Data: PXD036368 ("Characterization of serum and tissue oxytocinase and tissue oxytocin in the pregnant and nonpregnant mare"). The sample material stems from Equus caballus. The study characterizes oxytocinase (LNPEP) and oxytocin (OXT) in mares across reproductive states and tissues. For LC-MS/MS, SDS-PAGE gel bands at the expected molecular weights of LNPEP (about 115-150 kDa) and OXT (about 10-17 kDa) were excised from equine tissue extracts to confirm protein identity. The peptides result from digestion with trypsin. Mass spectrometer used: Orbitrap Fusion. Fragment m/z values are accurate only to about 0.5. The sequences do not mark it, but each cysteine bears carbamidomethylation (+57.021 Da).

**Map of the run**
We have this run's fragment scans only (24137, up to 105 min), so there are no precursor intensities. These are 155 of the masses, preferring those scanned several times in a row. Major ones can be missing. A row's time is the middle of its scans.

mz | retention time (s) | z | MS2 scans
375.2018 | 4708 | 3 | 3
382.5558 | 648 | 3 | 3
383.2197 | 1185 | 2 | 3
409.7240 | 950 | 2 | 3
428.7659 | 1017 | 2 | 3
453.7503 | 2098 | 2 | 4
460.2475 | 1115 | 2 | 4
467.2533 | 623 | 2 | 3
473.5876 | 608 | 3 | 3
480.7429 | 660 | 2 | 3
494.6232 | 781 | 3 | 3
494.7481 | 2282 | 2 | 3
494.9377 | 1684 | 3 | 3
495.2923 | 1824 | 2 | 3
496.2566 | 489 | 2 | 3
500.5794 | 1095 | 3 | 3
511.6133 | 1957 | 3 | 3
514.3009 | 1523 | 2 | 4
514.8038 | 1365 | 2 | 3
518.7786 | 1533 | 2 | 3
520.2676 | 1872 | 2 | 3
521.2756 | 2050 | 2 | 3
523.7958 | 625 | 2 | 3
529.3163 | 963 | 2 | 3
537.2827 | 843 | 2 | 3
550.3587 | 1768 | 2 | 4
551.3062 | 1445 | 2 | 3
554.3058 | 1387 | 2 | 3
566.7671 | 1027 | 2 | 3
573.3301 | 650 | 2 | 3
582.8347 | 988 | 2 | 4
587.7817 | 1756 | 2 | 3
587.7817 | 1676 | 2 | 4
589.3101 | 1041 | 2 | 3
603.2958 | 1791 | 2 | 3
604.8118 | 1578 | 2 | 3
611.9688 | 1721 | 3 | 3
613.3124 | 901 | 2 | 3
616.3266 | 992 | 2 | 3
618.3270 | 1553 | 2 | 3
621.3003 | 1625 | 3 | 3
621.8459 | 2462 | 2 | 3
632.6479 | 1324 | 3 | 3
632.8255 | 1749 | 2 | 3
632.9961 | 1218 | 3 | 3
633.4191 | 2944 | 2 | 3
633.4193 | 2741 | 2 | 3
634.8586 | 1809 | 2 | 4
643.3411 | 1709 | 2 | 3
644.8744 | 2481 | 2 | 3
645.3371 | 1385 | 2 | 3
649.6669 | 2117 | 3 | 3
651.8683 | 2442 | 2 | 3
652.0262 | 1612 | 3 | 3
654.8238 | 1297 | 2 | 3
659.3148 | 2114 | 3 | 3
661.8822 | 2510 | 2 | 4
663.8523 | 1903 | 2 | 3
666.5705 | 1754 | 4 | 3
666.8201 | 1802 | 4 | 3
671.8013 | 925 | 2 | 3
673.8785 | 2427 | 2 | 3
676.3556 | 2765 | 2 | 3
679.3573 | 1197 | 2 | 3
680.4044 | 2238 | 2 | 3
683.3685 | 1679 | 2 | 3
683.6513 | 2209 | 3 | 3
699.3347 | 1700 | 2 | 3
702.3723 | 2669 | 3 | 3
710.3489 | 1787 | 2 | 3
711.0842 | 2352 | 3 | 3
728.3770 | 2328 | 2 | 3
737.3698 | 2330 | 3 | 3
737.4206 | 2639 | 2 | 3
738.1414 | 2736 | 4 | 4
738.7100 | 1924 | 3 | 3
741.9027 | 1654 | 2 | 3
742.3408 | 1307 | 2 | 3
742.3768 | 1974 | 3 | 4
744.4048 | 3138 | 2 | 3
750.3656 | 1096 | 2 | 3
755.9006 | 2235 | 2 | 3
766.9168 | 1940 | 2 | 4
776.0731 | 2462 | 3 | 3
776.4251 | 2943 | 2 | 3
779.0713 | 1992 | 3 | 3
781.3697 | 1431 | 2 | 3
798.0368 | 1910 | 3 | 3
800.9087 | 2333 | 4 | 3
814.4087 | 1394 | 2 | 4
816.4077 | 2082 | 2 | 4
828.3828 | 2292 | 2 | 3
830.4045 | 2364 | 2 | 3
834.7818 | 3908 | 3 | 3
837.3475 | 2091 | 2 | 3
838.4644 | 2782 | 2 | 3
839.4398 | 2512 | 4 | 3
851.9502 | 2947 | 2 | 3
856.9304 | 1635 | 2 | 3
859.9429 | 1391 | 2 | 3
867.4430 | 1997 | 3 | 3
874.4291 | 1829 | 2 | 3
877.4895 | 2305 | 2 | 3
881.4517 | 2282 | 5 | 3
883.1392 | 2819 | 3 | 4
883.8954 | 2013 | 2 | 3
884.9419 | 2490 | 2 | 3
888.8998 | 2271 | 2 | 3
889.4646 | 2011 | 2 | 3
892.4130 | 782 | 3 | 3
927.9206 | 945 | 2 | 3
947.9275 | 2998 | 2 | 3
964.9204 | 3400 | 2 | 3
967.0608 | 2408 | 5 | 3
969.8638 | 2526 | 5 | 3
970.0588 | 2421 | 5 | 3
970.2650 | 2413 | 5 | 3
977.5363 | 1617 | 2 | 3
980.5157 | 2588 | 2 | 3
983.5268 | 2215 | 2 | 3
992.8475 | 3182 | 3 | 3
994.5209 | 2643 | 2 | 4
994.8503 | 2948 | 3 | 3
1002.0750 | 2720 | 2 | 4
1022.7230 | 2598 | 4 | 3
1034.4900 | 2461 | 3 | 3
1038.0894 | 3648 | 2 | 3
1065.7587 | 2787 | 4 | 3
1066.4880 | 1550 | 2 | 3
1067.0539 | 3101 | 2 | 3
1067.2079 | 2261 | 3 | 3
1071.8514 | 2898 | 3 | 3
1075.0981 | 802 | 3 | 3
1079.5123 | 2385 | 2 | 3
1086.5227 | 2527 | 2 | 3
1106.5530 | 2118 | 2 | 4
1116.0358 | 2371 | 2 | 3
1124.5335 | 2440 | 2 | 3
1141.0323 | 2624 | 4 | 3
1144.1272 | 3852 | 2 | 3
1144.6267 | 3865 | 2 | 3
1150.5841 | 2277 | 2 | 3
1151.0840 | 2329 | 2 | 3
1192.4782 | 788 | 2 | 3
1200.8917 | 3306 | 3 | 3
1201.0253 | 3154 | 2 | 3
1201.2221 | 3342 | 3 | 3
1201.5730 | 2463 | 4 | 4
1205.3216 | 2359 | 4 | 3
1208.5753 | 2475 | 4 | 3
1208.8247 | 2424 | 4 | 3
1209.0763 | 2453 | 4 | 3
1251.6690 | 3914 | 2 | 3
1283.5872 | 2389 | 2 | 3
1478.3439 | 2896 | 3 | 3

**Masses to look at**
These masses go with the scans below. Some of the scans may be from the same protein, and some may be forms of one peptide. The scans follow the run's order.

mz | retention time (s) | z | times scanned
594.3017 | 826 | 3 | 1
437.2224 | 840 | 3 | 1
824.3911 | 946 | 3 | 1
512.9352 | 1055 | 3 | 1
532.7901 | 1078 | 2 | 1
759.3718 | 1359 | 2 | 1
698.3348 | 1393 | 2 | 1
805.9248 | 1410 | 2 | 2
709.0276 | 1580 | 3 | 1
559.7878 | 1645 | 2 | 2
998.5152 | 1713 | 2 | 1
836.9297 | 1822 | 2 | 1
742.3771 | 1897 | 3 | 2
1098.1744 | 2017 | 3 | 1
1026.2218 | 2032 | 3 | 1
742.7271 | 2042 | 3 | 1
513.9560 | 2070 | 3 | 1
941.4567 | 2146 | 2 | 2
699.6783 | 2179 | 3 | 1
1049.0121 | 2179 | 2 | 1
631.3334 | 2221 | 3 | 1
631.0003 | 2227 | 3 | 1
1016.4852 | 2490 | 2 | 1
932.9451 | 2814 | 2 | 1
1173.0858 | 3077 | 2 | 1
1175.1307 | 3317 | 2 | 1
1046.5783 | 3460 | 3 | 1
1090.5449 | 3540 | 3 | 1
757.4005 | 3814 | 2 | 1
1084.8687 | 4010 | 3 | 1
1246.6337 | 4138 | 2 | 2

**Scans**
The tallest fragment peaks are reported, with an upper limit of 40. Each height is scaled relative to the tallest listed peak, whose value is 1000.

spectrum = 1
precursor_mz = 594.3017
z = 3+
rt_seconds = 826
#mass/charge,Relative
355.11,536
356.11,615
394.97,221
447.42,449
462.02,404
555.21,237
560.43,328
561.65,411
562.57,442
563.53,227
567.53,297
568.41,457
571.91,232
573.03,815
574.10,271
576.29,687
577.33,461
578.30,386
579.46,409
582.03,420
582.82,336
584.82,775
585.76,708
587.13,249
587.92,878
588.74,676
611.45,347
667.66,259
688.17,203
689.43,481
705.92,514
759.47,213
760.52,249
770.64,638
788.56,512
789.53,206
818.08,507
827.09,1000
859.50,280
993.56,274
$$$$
Suggested sequence: KIENCNYAVELGKDK
Assignment confidence: firm
Source protein: Plastin 1 (PLS1, F7C0E6)
What each peak is: y7^2 (394.97), y4 (447.42), b7^2 (462.02), y5 (560.43), b10^2 (611.45), b11^2 (667.66), y6 (689.43), y12^2 (705.92), b6 (759.47), b13^2 (760.52), y13^2 (770.64), y7 (788.56), y7+i (789.53), b14^2 (818.08), y14^2 (827.09), y8 (859.50), b8 (993.56)

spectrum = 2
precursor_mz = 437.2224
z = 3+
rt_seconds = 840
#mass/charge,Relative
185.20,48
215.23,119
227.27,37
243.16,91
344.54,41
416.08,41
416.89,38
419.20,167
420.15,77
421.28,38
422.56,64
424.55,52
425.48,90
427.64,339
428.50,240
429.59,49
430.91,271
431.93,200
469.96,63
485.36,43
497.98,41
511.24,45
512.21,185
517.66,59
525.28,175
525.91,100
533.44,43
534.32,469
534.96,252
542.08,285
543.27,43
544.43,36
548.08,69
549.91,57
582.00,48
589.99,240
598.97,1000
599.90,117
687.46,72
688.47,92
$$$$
Suggested sequence: IEEYEKELEK
Assignment confidence: firm
Source protein: ATP synthase peripheral stalk subunit d (ATP5PD, A0A9L0TAI0)
What each peak is: a2 (215.23), b2 (243.16), y7^2 (469.96), y8-H2O^2 (525.28), y8^2 (534.32), y9-H2O^2 (589.99), y9^2 (598.97)

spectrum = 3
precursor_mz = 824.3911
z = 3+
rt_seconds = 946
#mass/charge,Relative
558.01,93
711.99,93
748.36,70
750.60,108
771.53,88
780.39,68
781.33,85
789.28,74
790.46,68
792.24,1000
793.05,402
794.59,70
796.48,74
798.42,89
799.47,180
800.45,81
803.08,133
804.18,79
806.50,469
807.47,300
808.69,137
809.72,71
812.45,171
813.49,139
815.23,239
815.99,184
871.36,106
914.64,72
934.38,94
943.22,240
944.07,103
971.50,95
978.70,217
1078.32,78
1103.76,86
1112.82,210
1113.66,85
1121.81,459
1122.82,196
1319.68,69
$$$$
Suggested sequence: EVTNAAGSPEQKGTEGDPKEESPL selected as M+1
Assignment confidence: good
Source protein: Monocarboxylate transporter 1 (SLC16A1, A0A3Q2HUY7)
What each peak is: b15^2 (750.60), y23^3 or y7-H2O (781.33), y7 (799.47), y7+i (800.45), y16^2 (871.36), y18^2 (943.22), y9 (971.50), y19^2 (978.70), b21^2 (1078.32), y22^2 or b22^2 (1121.81)

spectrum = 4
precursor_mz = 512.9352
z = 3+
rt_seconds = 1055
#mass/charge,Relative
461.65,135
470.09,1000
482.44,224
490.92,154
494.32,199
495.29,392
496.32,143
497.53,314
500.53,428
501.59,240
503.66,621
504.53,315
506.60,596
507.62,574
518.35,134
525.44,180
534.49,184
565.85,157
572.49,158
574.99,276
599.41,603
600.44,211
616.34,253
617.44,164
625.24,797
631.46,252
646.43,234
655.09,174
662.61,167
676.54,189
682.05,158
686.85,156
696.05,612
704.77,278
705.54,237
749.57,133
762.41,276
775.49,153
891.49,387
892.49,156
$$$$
Suggested sequence: ARIEEYEKELEK
Assignment confidence: firm
Source protein: ATP synthase peripheral stalk subunit d (ATP5PD, A0A9L0TAI0)
What each peak is: y7^2 (470.09), y4 (518.35), y8^2 (534.49), b9-H2O^2 (565.85), b9^2 (574.99), b5 (599.41), b5+i (600.44), b10^2 (631.46), y5 (646.43), b11^2 (696.05), b6 (762.41), y6 (775.49), b7 (891.49), b7+i (892.49)

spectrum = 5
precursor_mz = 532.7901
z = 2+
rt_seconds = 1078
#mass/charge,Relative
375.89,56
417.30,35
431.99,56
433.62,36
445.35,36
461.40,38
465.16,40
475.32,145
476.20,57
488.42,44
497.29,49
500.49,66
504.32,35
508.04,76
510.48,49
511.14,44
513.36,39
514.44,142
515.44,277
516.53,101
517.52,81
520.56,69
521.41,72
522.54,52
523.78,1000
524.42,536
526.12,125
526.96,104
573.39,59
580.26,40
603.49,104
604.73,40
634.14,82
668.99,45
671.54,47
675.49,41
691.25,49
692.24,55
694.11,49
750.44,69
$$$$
Suggested sequence: QSVFQTINK
Assignment confidence: good
Source protein: Monocarboxylate transporter 1 (SLC16A1, A0A3Q2HUY7)
What each peak is: y4 (475.32), y4+i (476.20), prec-H2O^2 (523.78), y5 (603.49), b6 (691.25), y6 (750.44)

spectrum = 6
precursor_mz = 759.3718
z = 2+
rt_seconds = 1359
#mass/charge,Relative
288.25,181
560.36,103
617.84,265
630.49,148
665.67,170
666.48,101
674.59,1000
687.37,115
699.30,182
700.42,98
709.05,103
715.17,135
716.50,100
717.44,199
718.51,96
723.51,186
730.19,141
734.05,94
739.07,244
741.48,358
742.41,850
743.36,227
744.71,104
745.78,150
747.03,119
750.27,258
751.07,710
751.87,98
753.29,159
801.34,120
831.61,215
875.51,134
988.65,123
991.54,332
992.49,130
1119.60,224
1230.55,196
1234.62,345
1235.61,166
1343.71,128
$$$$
Suggested sequence: AVIDQCNSDNILR
Assignment confidence: firm
Source protein: Integrin alpha-2 (ITGA2, F6RHG7)
What each peak is: y2 (288.25), y9^2 (560.36), y10^2 (617.84), y5 (630.49), y11^2 (674.59), b6 (687.37), y6 (717.44), y6+i (718.51), prec-H2O^2 (750.27), b7 (801.34), y7 (831.61), y8 (991.54), y8+i (992.49), y9 (1119.60), b11 (1230.55), y10 (1234.62), y10+i (1235.61), b12 (1343.71)

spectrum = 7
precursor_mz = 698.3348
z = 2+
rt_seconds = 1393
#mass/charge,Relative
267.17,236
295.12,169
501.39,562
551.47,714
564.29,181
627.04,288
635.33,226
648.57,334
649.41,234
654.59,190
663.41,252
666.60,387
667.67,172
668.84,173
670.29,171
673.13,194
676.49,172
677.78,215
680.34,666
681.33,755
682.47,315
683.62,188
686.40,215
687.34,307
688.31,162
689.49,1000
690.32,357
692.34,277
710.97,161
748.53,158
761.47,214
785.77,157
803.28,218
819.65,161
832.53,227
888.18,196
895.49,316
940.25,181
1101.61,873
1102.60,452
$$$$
Suggested sequence: M[Oxidation]FPTAALM[Oxidation]PGAEK
Assignment confidence: good
Source protein: Pseudouridine-5'-phosphatase (PUDP, A0A3Q2IC83)
What each peak is: a2 (267.17), b2 (295.12), y5 (501.39), y11^2 (551.47), b5 (564.29), b6 (635.33), y6 (648.57), prec-H2O^2 (689.49), b7 (748.53), y7 (761.47), y8 (832.53), b8 (895.49), y11 (1101.61), y11+i (1102.60)

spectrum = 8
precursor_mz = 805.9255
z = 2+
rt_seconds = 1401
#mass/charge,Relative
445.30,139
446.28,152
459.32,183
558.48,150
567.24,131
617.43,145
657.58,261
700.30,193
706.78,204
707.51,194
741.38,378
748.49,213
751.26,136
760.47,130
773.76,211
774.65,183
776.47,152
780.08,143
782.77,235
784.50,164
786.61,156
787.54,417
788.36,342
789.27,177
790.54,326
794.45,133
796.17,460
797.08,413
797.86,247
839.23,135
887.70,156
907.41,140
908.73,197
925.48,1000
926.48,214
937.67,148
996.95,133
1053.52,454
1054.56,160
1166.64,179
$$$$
Suggested sequence: VVVFIKPTCPYCK
Assignment confidence: firm
Source protein: Glutaredoxin-1 (GLRX, A0A5F5PPQ9)
What each peak is: b4 (445.30), b5 (558.48), y4 (567.24), y10^2 (657.58), y7-H2O (907.41), y7 (925.48), y7+i (926.48), y8 (1053.52), y8+i (1054.56), y9 (1166.64)

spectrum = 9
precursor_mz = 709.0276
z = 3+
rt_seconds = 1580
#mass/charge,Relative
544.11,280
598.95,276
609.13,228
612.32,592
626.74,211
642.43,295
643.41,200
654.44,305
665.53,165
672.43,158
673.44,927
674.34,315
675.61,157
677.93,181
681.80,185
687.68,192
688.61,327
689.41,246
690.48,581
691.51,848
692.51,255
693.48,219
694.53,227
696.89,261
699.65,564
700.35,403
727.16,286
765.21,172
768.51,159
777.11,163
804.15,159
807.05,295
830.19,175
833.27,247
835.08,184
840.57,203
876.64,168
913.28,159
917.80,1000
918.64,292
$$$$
Suggested sequence: no confident match

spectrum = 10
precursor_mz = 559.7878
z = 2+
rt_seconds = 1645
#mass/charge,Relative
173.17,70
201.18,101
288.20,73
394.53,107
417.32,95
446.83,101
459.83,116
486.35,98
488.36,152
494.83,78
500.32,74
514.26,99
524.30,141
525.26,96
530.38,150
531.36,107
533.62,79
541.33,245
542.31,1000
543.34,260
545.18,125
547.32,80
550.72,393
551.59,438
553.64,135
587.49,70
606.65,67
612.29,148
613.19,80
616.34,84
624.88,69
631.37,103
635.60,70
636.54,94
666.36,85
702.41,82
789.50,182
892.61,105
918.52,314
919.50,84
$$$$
Suggested sequence: SLESDVAELR
Assignment confidence: firm
Source protein: Lamin-B2 (LMNB2, A0A3Q2HU54)
What each peak is: a2 (173.17), b2 (201.18), y2 (288.20), y3 or b4 (417.32), y8^2 (459.83), y4 (488.36), b5-H2O (514.26), prec-H2O^2 (550.72), y5 (587.49), b6 (631.37), y6 or b7 (702.41), y7 (789.50), y8 (918.52), y8+i (919.50)

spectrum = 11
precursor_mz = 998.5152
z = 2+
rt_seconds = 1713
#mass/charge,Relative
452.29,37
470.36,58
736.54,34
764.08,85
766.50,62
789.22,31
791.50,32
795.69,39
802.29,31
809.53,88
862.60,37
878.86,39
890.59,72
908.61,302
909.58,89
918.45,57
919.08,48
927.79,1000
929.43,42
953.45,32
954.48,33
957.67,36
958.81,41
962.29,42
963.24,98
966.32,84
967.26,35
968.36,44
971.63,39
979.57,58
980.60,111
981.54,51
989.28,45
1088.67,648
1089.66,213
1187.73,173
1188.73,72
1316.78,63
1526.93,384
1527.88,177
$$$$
Suggested sequence: AAPTEPLEVPESTAAGGLASK
Assignment confidence: good
Source protein: Triokinase/FMN cyclase (TKFC, A0A9L0T180)
What each peak is: b5-H2O (452.29), b5 (470.36), y16^2 (764.08), b8-H2O (791.50), b8 (809.53), y10 (862.60), b9-H2O (890.59), b9 (908.61), b9+i (909.58), y19^2 (927.79), y20^2 (963.24), y12 (1088.67), y12+i (1089.66), y13 (1187.73), y13+i (1188.73), y14 (1316.78), y16 (1526.93), y16+i (1527.88)

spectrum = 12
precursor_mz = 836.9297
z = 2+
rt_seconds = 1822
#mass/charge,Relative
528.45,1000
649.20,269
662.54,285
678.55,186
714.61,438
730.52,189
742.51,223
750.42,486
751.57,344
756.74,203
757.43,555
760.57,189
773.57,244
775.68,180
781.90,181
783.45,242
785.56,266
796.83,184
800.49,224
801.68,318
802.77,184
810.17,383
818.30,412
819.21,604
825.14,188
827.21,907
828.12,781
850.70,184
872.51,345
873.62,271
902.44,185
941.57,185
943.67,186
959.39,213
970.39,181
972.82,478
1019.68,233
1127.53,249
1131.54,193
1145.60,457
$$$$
Suggested sequence: LIDAETSASAWPNVAK
Assignment confidence: good
Source protein: Triokinase/FMN cyclase (TKFC, A0A9L0T180)
What each peak is: y5 (528.45), y6 (714.61), b7 (730.52), b8-H2O (783.45), y7 (785.56), b8 (801.68), b8+i (802.77), y8 (872.51), b10-H2O (941.57), y9 (943.67), b10 (959.39), b11-H2O (1127.53), y11 (1131.54), b11 (1145.60)

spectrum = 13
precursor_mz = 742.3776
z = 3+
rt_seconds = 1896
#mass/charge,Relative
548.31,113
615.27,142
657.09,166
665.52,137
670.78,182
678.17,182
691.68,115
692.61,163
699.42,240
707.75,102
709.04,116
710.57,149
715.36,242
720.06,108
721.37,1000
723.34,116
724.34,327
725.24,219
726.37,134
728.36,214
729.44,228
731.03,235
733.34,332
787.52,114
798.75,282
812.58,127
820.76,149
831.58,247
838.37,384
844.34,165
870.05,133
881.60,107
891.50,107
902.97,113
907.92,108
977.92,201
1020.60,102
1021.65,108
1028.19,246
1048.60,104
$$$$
Suggested sequence: GITWKEETLM[Oxidation]EYLENPKK
Assignment confidence: firm
Source protein: Cytochrome c (CYCS, P00004)
What each peak is: y5 (615.27), b6 (715.36), y6 (728.36), b7 (844.34), y7 (891.50), y8 (1020.60), y16^2 (1028.19)

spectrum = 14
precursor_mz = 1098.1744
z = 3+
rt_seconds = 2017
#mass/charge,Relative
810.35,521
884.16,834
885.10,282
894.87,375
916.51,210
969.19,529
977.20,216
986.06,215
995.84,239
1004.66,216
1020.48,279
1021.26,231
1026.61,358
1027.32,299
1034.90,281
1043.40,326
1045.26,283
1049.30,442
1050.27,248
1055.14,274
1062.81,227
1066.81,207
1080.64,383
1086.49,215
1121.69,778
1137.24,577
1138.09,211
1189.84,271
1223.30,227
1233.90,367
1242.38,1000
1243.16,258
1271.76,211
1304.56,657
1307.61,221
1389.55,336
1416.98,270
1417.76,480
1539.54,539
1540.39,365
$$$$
Suggested sequence: SKPFPWGDGNHTLFHNSHVNPLPTGYEDE
Assignment confidence: good
Source protein: Cytochrome c oxidase subunit (COX6A1, F6RVC7)
What each peak is: y7 (810.35), y9 (1020.48), y27^3 or y18-H2O^2 (1026.61), b28^3 (1049.30), b10 (1086.49), b20^2 (1137.24), y21^2 (1189.84), b22^2 (1242.38), b12-NH3 (1307.61), y25^2 (1416.98), y27^2 (1539.54)

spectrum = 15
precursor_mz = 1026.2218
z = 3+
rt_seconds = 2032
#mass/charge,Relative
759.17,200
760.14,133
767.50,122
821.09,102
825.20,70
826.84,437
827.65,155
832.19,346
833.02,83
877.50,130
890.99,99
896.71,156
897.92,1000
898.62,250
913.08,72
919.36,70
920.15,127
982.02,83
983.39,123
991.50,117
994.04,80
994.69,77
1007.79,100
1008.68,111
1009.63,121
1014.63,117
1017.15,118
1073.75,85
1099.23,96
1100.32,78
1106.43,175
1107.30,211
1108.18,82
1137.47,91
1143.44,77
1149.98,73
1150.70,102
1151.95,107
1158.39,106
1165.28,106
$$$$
Suggested sequence: not identified

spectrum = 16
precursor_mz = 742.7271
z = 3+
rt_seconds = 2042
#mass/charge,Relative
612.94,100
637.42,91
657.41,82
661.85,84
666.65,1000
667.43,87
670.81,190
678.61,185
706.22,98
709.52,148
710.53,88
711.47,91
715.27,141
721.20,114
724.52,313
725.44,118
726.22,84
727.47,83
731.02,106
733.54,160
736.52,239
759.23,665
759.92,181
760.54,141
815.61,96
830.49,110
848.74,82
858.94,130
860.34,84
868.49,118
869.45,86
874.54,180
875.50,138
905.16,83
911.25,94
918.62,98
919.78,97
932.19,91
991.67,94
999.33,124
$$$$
Suggested sequence: not identified

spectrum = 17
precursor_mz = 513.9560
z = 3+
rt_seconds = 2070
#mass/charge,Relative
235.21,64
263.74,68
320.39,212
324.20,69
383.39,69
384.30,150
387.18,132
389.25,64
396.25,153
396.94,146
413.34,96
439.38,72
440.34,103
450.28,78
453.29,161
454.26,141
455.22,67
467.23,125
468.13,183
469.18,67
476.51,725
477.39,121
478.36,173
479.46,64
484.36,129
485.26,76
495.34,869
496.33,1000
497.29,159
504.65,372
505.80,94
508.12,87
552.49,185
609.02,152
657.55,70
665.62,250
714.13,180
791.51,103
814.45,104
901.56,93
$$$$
Suggested sequence: IPLLYDADIHITR
Assignment confidence: firm
Source protein: Integrin alpha-2 (ITGA2, F6RHG7)
What each peak is: y4^2 (263.74), y5^2 (320.39), b3 (324.20), y3 (389.25), y7^2 (413.34), y12^3 (476.51), y9^2 (552.49), y10^2 (609.02), y11^2 (665.62), y12^2 (714.13), b8 (901.56)

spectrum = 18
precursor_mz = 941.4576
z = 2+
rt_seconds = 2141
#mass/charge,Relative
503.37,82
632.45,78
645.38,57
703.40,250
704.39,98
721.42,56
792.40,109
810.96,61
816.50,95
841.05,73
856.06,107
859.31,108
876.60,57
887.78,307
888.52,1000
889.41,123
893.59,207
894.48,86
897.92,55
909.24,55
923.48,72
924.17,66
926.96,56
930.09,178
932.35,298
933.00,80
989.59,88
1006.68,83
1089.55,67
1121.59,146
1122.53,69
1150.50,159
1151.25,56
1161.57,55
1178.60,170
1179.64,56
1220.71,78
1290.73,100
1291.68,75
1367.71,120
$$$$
Suggested sequence: QGSLEFVDITATGDDVSK
Assignment confidence: good
Source protein: Glutaredoxin-1 (GLRX, A0A5F5PPQ9)
What each peak is: b6-NH3 (645.38), y7-H2O (703.40), y7 (721.42), y8 (792.40), y9 (893.59), y9+i (894.48), prec-H2O^2 (932.35), b9 (989.59), y10 (1006.68), y11 (1121.59), y11+i (1122.53), b11 (1161.57), y12 (1220.71), y13 (1367.71)

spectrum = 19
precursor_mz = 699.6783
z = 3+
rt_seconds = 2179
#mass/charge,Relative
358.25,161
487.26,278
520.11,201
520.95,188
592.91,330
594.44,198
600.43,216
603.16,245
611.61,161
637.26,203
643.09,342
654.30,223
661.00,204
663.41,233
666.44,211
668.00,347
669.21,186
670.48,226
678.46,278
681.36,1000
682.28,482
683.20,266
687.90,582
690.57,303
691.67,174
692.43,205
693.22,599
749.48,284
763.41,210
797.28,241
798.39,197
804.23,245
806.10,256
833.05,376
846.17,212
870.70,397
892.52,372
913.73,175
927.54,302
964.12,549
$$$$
Relative to scan 13, this peptide measures about 128.10 Da lighter. Moved by the same mass, divided by the ion's charge: scan 13's y5 to 487.26 (y4 here), y6 to 600.43 (y5 here), y7 to 763.41 (y6 here), y8 to 892.52 (y7 here), y16^2 to 964.12 (y15^2 here).
Suggested sequence: GITWKEETLM[Oxidation]EYLENPK
Assignment confidence: firm
Source protein: Cytochrome c (CYCS, P00004)
What each peak is: y3 (358.25), y4 (487.26), b10-H2O^2 (594.44), y5 (600.43), y15^3 (643.09), b11^2 (668.00), b12^2 (749.48), y6 (763.41), b13^2 (806.10), b14^2 (870.70), y7 (892.52), y14^2 (913.73), b15^2 (927.54), y15^2 (964.12)

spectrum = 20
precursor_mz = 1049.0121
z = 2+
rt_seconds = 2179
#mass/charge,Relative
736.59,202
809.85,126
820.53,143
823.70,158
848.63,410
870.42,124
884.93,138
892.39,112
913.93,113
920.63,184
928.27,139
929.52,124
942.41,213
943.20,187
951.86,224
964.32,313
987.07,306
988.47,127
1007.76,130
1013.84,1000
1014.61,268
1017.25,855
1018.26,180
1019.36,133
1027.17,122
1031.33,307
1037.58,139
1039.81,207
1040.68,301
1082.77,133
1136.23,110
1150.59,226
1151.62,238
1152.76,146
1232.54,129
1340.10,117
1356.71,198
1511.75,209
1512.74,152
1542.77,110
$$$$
The same neutral mass as scan 19, in a different charge state and at about the same time. Shared peaks include that scan's y7, y14^2 and y15^2.
Suggested sequence: GITWKEETLM[Oxidation]EYLENPK
Assignment confidence: firm
Source protein: Cytochrome c (CYCS, P00004)
What each peak is: y13^2 (820.53), y7 (892.39), y14^2 (913.93), y15^2 (964.32), y8 (1039.81), y12 (1511.75), y12+i (1512.74)

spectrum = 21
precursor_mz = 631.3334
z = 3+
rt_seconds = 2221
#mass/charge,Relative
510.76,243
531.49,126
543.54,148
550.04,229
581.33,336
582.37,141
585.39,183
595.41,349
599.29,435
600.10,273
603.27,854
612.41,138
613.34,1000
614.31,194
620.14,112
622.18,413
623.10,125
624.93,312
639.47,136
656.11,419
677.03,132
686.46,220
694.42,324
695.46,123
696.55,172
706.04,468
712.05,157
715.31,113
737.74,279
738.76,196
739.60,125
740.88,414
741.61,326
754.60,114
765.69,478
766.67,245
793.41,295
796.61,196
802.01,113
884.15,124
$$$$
Suggested sequence: FGLVPHNYGLVLYENR selected as M+1
Assignment confidence: tentative
Source protein: Protein Niban 2 (NIBAN2, A0A9L0SAP2), if the peptide is right
What each peak is: b10^2 (550.04), y4 (581.33), y4+i (582.37), b11^2 (599.29), b12^2 (656.11), y5 (694.42), y5+i (695.46), b13^2 or y12^2 (737.74), y6 (793.41), b14^2 (802.01)

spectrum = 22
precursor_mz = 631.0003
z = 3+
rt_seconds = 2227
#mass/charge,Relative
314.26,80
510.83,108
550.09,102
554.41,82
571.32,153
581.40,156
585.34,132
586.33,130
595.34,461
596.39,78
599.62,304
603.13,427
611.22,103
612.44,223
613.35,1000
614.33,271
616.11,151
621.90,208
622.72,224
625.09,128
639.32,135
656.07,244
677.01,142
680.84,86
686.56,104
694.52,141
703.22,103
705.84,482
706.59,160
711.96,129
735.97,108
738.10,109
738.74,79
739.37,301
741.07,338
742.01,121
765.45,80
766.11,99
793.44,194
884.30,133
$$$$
Suggested sequence: FGLVPHNYGLVLYENR
Assignment confidence: good
Source protein: Protein Niban 2 (NIBAN2, A0A9L0SAP2)
What each peak is: b10^2 (550.09), y4 (581.40), b11^2 (599.62), b12^2 (656.07), y5 (694.52), b7 (765.45), y6 (793.44)

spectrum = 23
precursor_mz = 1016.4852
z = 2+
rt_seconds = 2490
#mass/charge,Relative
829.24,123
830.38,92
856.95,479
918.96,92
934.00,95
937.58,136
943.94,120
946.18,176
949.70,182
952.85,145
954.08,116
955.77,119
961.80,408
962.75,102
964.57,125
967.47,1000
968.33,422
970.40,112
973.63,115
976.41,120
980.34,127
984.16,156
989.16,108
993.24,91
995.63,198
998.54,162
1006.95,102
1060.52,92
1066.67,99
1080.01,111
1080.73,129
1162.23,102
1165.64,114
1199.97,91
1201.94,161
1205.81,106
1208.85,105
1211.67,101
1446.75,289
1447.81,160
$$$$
Suggested sequence: GDQVGEPAIDIDLSGFNER
Assignment confidence: tentative
Source protein: Plastin 1 (PLS1, F7C0E6), if the peptide is right
What each peak is: y8 (937.58), b10-H2O (964.57), y10 (1165.64), y13 (1446.75), y13+i (1447.81)

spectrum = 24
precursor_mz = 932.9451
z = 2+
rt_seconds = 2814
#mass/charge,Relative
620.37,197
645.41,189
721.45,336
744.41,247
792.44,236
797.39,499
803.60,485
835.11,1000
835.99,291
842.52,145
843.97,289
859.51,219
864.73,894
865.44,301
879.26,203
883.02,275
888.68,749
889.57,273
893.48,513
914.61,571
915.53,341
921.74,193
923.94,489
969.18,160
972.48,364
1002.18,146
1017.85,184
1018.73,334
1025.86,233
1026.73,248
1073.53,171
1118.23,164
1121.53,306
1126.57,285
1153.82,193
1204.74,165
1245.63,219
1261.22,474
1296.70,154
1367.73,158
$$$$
Relative to scan 18, this peptide measures about 17.02 Da lighter. Shared peaks include that scan's y7, y8, y9, y11 and y13. Moved by the same mass: that scan's b9 to 972.48.
Suggested sequence: [Gln->pyro-Glu]-QGSLEFVDITATGDDVSK
Assignment confidence: good
Source protein: Glutaredoxin-1 (GLRX, A0A5F5PPQ9)
What each peak is: y6 (620.37), b6 (645.41), y7 (721.45), b7 (744.41), y8 (792.44), b8-NH3 (842.52), b8 (859.51), y9 (893.48), prec-H2O^2 (923.94), b9 (972.48), b10 (1073.53), y11 (1121.53), b11-H2O (1126.57), b12 (1245.63), y13 (1367.73)

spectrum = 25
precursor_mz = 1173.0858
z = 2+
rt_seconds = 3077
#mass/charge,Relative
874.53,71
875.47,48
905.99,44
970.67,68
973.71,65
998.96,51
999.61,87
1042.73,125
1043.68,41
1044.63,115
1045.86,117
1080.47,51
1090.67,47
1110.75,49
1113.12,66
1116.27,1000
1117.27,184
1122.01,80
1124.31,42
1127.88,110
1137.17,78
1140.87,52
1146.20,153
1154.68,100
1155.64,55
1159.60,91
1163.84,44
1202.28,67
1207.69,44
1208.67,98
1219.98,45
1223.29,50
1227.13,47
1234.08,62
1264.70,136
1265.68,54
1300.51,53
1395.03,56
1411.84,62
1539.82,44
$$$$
Suggested sequence: IFSGPSSEQFGYAVQQFLNPK selected as M+1
Assignment confidence: firm
Source protein: Integrin alpha-2 (ITGA2, F6RHG7)
What each peak is: y7 (874.53), y7+i (875.47), y17^2 (970.67), y8 (973.71), y19^2 (1042.73), y9 (1044.63), b10 (1080.47), y20^2 (1116.27), y10 (1207.69), y11 (1264.70), y11+i (1265.68), b12 (1300.51), y12 (1411.84), y13 (1539.82)

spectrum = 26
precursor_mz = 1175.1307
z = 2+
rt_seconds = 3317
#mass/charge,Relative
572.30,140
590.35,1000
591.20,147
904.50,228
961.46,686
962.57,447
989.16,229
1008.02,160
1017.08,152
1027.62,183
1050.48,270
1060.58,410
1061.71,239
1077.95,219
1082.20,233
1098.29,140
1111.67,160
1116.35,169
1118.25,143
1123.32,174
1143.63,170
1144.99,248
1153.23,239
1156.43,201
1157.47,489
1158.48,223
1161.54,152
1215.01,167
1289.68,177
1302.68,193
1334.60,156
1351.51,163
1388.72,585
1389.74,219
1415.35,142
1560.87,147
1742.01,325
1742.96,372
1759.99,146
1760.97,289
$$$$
Suggested sequence: ILTSLDQYLELVGNSLPGTTSK
Assignment confidence: good
Source protein: Protein Niban 2 (NIBAN2, A0A9L0SAP2)
What each peak is: y6-H2O (572.30), y6 (590.35), y6+i (591.20), y9 (904.50), y10 (961.46), y10+i (962.57), y11 (1060.58), y11+i (1061.71), b11 (1289.68), y13 (1302.68), b12 (1388.72), b12+i (1389.74), y15-H2O (1560.87), b16-H2O (1742.01), b16-H2O+i (1742.96), b16 (1759.99)

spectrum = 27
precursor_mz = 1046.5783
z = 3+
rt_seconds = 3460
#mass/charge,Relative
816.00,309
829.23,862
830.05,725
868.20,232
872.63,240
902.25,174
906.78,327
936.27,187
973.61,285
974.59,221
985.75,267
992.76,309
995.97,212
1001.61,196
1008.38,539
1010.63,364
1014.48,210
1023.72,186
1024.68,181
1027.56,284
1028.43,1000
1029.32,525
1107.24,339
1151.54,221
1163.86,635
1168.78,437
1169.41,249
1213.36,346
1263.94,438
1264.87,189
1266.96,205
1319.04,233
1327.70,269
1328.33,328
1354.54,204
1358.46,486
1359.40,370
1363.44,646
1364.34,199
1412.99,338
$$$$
Suggested sequence: ALEVAQTVIDILQLPISKEELVEETQTK
Assignment confidence: good
Source protein: Pseudouridine-5'-phosphatase (PUDP, A0A3Q2IC83)
What each peak is: y14^2 (816.00), y15^2 (872.63), y19^2 (1107.24), y20^2 (1163.86), y21^2 (1213.36), y22^2 (1263.94), b23^2 or b12 (1266.96), y23^2 (1327.70), y24^2 (1363.44), y25^2 (1412.99)

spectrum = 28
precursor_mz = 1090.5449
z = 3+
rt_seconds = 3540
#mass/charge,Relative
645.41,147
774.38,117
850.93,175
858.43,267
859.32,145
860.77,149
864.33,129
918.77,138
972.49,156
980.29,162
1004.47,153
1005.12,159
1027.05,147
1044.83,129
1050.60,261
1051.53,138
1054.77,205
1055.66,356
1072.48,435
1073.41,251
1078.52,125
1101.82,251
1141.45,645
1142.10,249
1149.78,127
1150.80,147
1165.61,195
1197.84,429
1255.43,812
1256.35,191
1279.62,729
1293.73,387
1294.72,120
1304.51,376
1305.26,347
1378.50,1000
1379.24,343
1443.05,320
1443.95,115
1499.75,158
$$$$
Suggested sequence: QGSLEFVDITATGDDVSKIQDYLQELTGAR
Assignment confidence: firm
Source protein: Glutaredoxin-1 (GLRX, A0A5F5PPQ9)
What each peak is: y7 (774.38), b8-H2O (858.43), b8-H2O+i (859.32), y16^2 (918.77), b9-NH3 (972.49), b19-H2O^2 (980.29), y18^2 (1004.47), y9 (1050.60), y9+i (1051.53), b10-H2O (1072.48), b10-H2O+i (1073.41), b21-H2O^2 (1101.82), y21^2 (1141.45), y10 (1165.61), y22^2 (1197.84), y23^2 (1255.43), y11 (1293.73), y11+i (1294.72), y24^2 (1304.51), y25^2 (1378.50), y26^2 (1443.05), y27^2 (1499.75)

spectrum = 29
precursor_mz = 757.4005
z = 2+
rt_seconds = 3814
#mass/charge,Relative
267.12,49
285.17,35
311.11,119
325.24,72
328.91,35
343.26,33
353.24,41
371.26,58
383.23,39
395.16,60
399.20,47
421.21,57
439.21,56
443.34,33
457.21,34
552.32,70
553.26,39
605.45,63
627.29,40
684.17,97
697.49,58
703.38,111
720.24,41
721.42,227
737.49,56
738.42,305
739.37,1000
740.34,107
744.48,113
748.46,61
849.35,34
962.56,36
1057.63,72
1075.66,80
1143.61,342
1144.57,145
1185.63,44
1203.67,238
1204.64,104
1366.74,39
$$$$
Suggested sequence: LGTVPFFSLLQYE
Assignment confidence: firm
Source protein: Adenine phosphoribosyltransferase (APRT, F6RHD5)
What each peak is: y2 (311.11), a4 (343.26), b4-H2O (353.24), b4 (371.26), y3-H2O (421.21), y3 (439.21), y4 (552.32), b7-H2O (744.48), prec-H2O^2 (748.46), b8 (849.35), b9 (962.56), b10-H2O (1057.63), b10 (1075.66), y9 (1143.61), y9+i (1144.57), b11-H2O (1185.63), b11 (1203.67), b11+i (1204.64), b12 (1366.74)

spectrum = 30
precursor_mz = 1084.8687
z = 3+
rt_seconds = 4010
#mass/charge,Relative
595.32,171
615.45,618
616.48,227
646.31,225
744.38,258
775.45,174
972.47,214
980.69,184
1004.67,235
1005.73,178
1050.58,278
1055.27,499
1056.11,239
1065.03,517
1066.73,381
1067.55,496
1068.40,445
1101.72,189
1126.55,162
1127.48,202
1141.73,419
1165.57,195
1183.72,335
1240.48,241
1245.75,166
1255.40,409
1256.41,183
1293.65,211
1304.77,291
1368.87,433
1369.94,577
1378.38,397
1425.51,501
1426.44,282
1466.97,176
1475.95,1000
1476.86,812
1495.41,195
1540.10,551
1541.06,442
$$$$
Relative to scan 28, the neutral mass is about 17.03 Da lighter. Recurring here: scan 28's y9, y10, y11, y18^2, y23^2, y24^2 and y25^2.
Suggested sequence: [Gln->pyro-Glu]-QGSLEFVDITATGDDVSKIQDYLQELTGAR
Assignment confidence: firm
Source protein: Glutaredoxin-1 (GLRX, A0A5F5PPQ9)
What each peak is: y6 (646.31), b7 (744.38), b9 (972.47), b19^2 (980.69), y18^2 (1004.67), y9 (1050.58), y19^2 (1055.27), b11-H2O (1126.55), b11-NH3 (1127.48), y10 (1165.57), b22^2 (1183.72), b23^2 (1240.48), b12 (1245.75), y23^2 (1255.40), y11 (1293.65), y24^2 (1304.77), b25^2 (1368.87), y25^2 (1378.38), b26^2 (1425.51), b27-H2O^2 (1466.97), b27^2 (1475.95), b28-H2O^2 (1495.41), b29^2 (1540.10)

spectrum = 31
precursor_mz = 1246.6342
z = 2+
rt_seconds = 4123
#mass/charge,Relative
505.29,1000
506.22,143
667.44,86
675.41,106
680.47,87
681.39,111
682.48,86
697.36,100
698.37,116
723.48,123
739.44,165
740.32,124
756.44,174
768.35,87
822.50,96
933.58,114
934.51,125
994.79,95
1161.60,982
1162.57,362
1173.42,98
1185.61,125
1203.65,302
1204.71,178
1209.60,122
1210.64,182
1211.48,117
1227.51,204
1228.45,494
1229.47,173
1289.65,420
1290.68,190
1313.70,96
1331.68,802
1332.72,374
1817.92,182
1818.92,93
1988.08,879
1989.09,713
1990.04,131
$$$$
Suggested sequence: ATLVLDSLQDFQPELFGLPPYE
Assignment confidence: tentative
Source protein: Pseudouridine-5'-phosphatase (PUDP, A0A3Q2IC83), if the peptide is right
What each peak is: y4 (505.29), y4+i (506.22), y6 (675.41), y7 (822.50), y10 (1161.60), y10+i (1162.57), b11-H2O (1185.61), b11 (1203.65), b11+i (1204.71), y11 (1289.65), y11+i (1290.68), b12-H2O (1313.70), b12 (1331.68), b12+i (1332.72), b16 (1817.92), b16+i (1818.92), b18 (1988.08), b18+i (1989.09)

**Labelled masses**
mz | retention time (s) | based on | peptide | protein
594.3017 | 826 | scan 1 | KIENCNYAVELGKDK | PLS1
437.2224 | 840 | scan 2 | IEEYEKELEK | ATP5PD
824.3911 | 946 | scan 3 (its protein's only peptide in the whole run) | EVTNAAGSPEQKGTEGDPKEESPL selected as M+1 | SLC16A1 (rests on one peptide)
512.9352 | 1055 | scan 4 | ARIEEYEKELEK | ATP5PD
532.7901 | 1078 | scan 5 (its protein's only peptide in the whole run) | QSVFQTINK | SLC16A1 (rests on one peptide)
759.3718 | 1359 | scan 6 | AVIDQCNSDNILR | ITGA2
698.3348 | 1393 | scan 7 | M[Oxidation]FPTAALM[Oxidation]PGAEK | PUDP
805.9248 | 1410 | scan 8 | VVVFIKPTCPYCK | GLRX
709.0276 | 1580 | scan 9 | unknown | -
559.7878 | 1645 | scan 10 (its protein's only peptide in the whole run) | SLESDVAELR | LMNB2 (rests on one peptide)
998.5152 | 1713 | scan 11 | AAPTEPLEVPESTAAGGLASK | TKFC
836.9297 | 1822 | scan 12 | LIDAETSASAWPNVAK | TKFC
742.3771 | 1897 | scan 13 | GITWKEETLM[Oxidation]EYLENPKK | CYCS
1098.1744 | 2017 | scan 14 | SKPFPWGDGNHTLFHNSHVNPLPTGYEDE | COX6A1
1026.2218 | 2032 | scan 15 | unknown | -
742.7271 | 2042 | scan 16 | unknown | -
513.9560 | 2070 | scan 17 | IPLLYDADIHITR | ITGA2
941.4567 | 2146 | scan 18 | QGSLEFVDITATGDDVSK | GLRX
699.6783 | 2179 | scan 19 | GITWKEETLM[Oxidation]EYLENPK | CYCS
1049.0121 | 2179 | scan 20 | GITWKEETLM[Oxidation]EYLENPK | CYCS
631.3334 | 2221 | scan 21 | FGLVPHNYGLVLYENR selected as M+1 (only a guess) | NIBAN2, if the peptide is right
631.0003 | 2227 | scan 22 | FGLVPHNYGLVLYENR | NIBAN2
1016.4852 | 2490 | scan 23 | GDQVGEPAIDIDLSGFNER (uncertain) | PLS1, if the peptide is right
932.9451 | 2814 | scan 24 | [Gln->pyro-Glu]-QGSLEFVDITATGDDVSK | GLRX
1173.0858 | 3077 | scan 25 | IFSGPSSEQFGYAVQQFLNPK selected as M+1 | ITGA2
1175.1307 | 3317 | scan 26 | ILTSLDQYLELVGNSLPGTTSK | NIBAN2
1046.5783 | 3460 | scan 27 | ALEVAQTVIDILQLPISKEELVEETQTK | PUDP
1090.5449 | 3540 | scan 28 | QGSLEFVDITATGDDVSKIQDYLQELTGAR | GLRX
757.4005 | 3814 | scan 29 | LGTVPFFSLLQYE | APRT
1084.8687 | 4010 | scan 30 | [Gln->pyro-Glu]-QGSLEFVDITATGDDVSKIQDYLQELTGAR | GLRX
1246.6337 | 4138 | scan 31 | ATLVLDSLQDFQPELFGLPPYE (uncertain) | PUDP, if the peptide is right

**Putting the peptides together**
- Scans 2 and 4: 2 peptides of ATP synthase peripheral stalk subunit d (ATP5PD, A0A9L0TAI0). These scans cover residues 148-159 of its 199 residues.
- Scans 3 and 5: 2 peptides of Monocarboxylate transporter 1 (SLC16A1, A0A3Q2HUY7). These scans cover residues 313-321 and 547-570 of its 570 residues.
- Scans 6, 17 and 25: 3 peptides of Integrin alpha-2 (ITGA2, F6RHG7). These scans cover residues 37-57, 292-304 and 928-940 of its 1179 residues.
- Scans 7 and 27: 2 peptides of Pseudouridine-5'-phosphatase (PUDP, A0A3Q2IC83). These scans cover residues 57-84 and 88-100 of its 231 residues. Scan 31 may belong here too.
- Scans 8, 18, 24, 28 and 30: 3 peptides of Glutaredoxin-1 (GLRX, A0A5F5PPQ9). These scans cover residues 15-27 and 40-69 of its 98 residues.
- Scans 11 and 12: 2 peptides of Triokinase/FMN cyclase (TKFC, A0A9L0T180). These scans cover residues 326-341 and 352-372 of its 673 residues.
- Scans 13, 19 and 20: 2 peptides of Cytochrome c (CYCS, P00004). These scans cover residues 57-74 of its 105 residues.
- Scans 22 and 26: 2 peptides of Protein Niban 2 (NIBAN2, A0A9L0SAP2). These scans cover residues 163-178 and 198-219 of its 824 residues. Scan 21 may belong here too.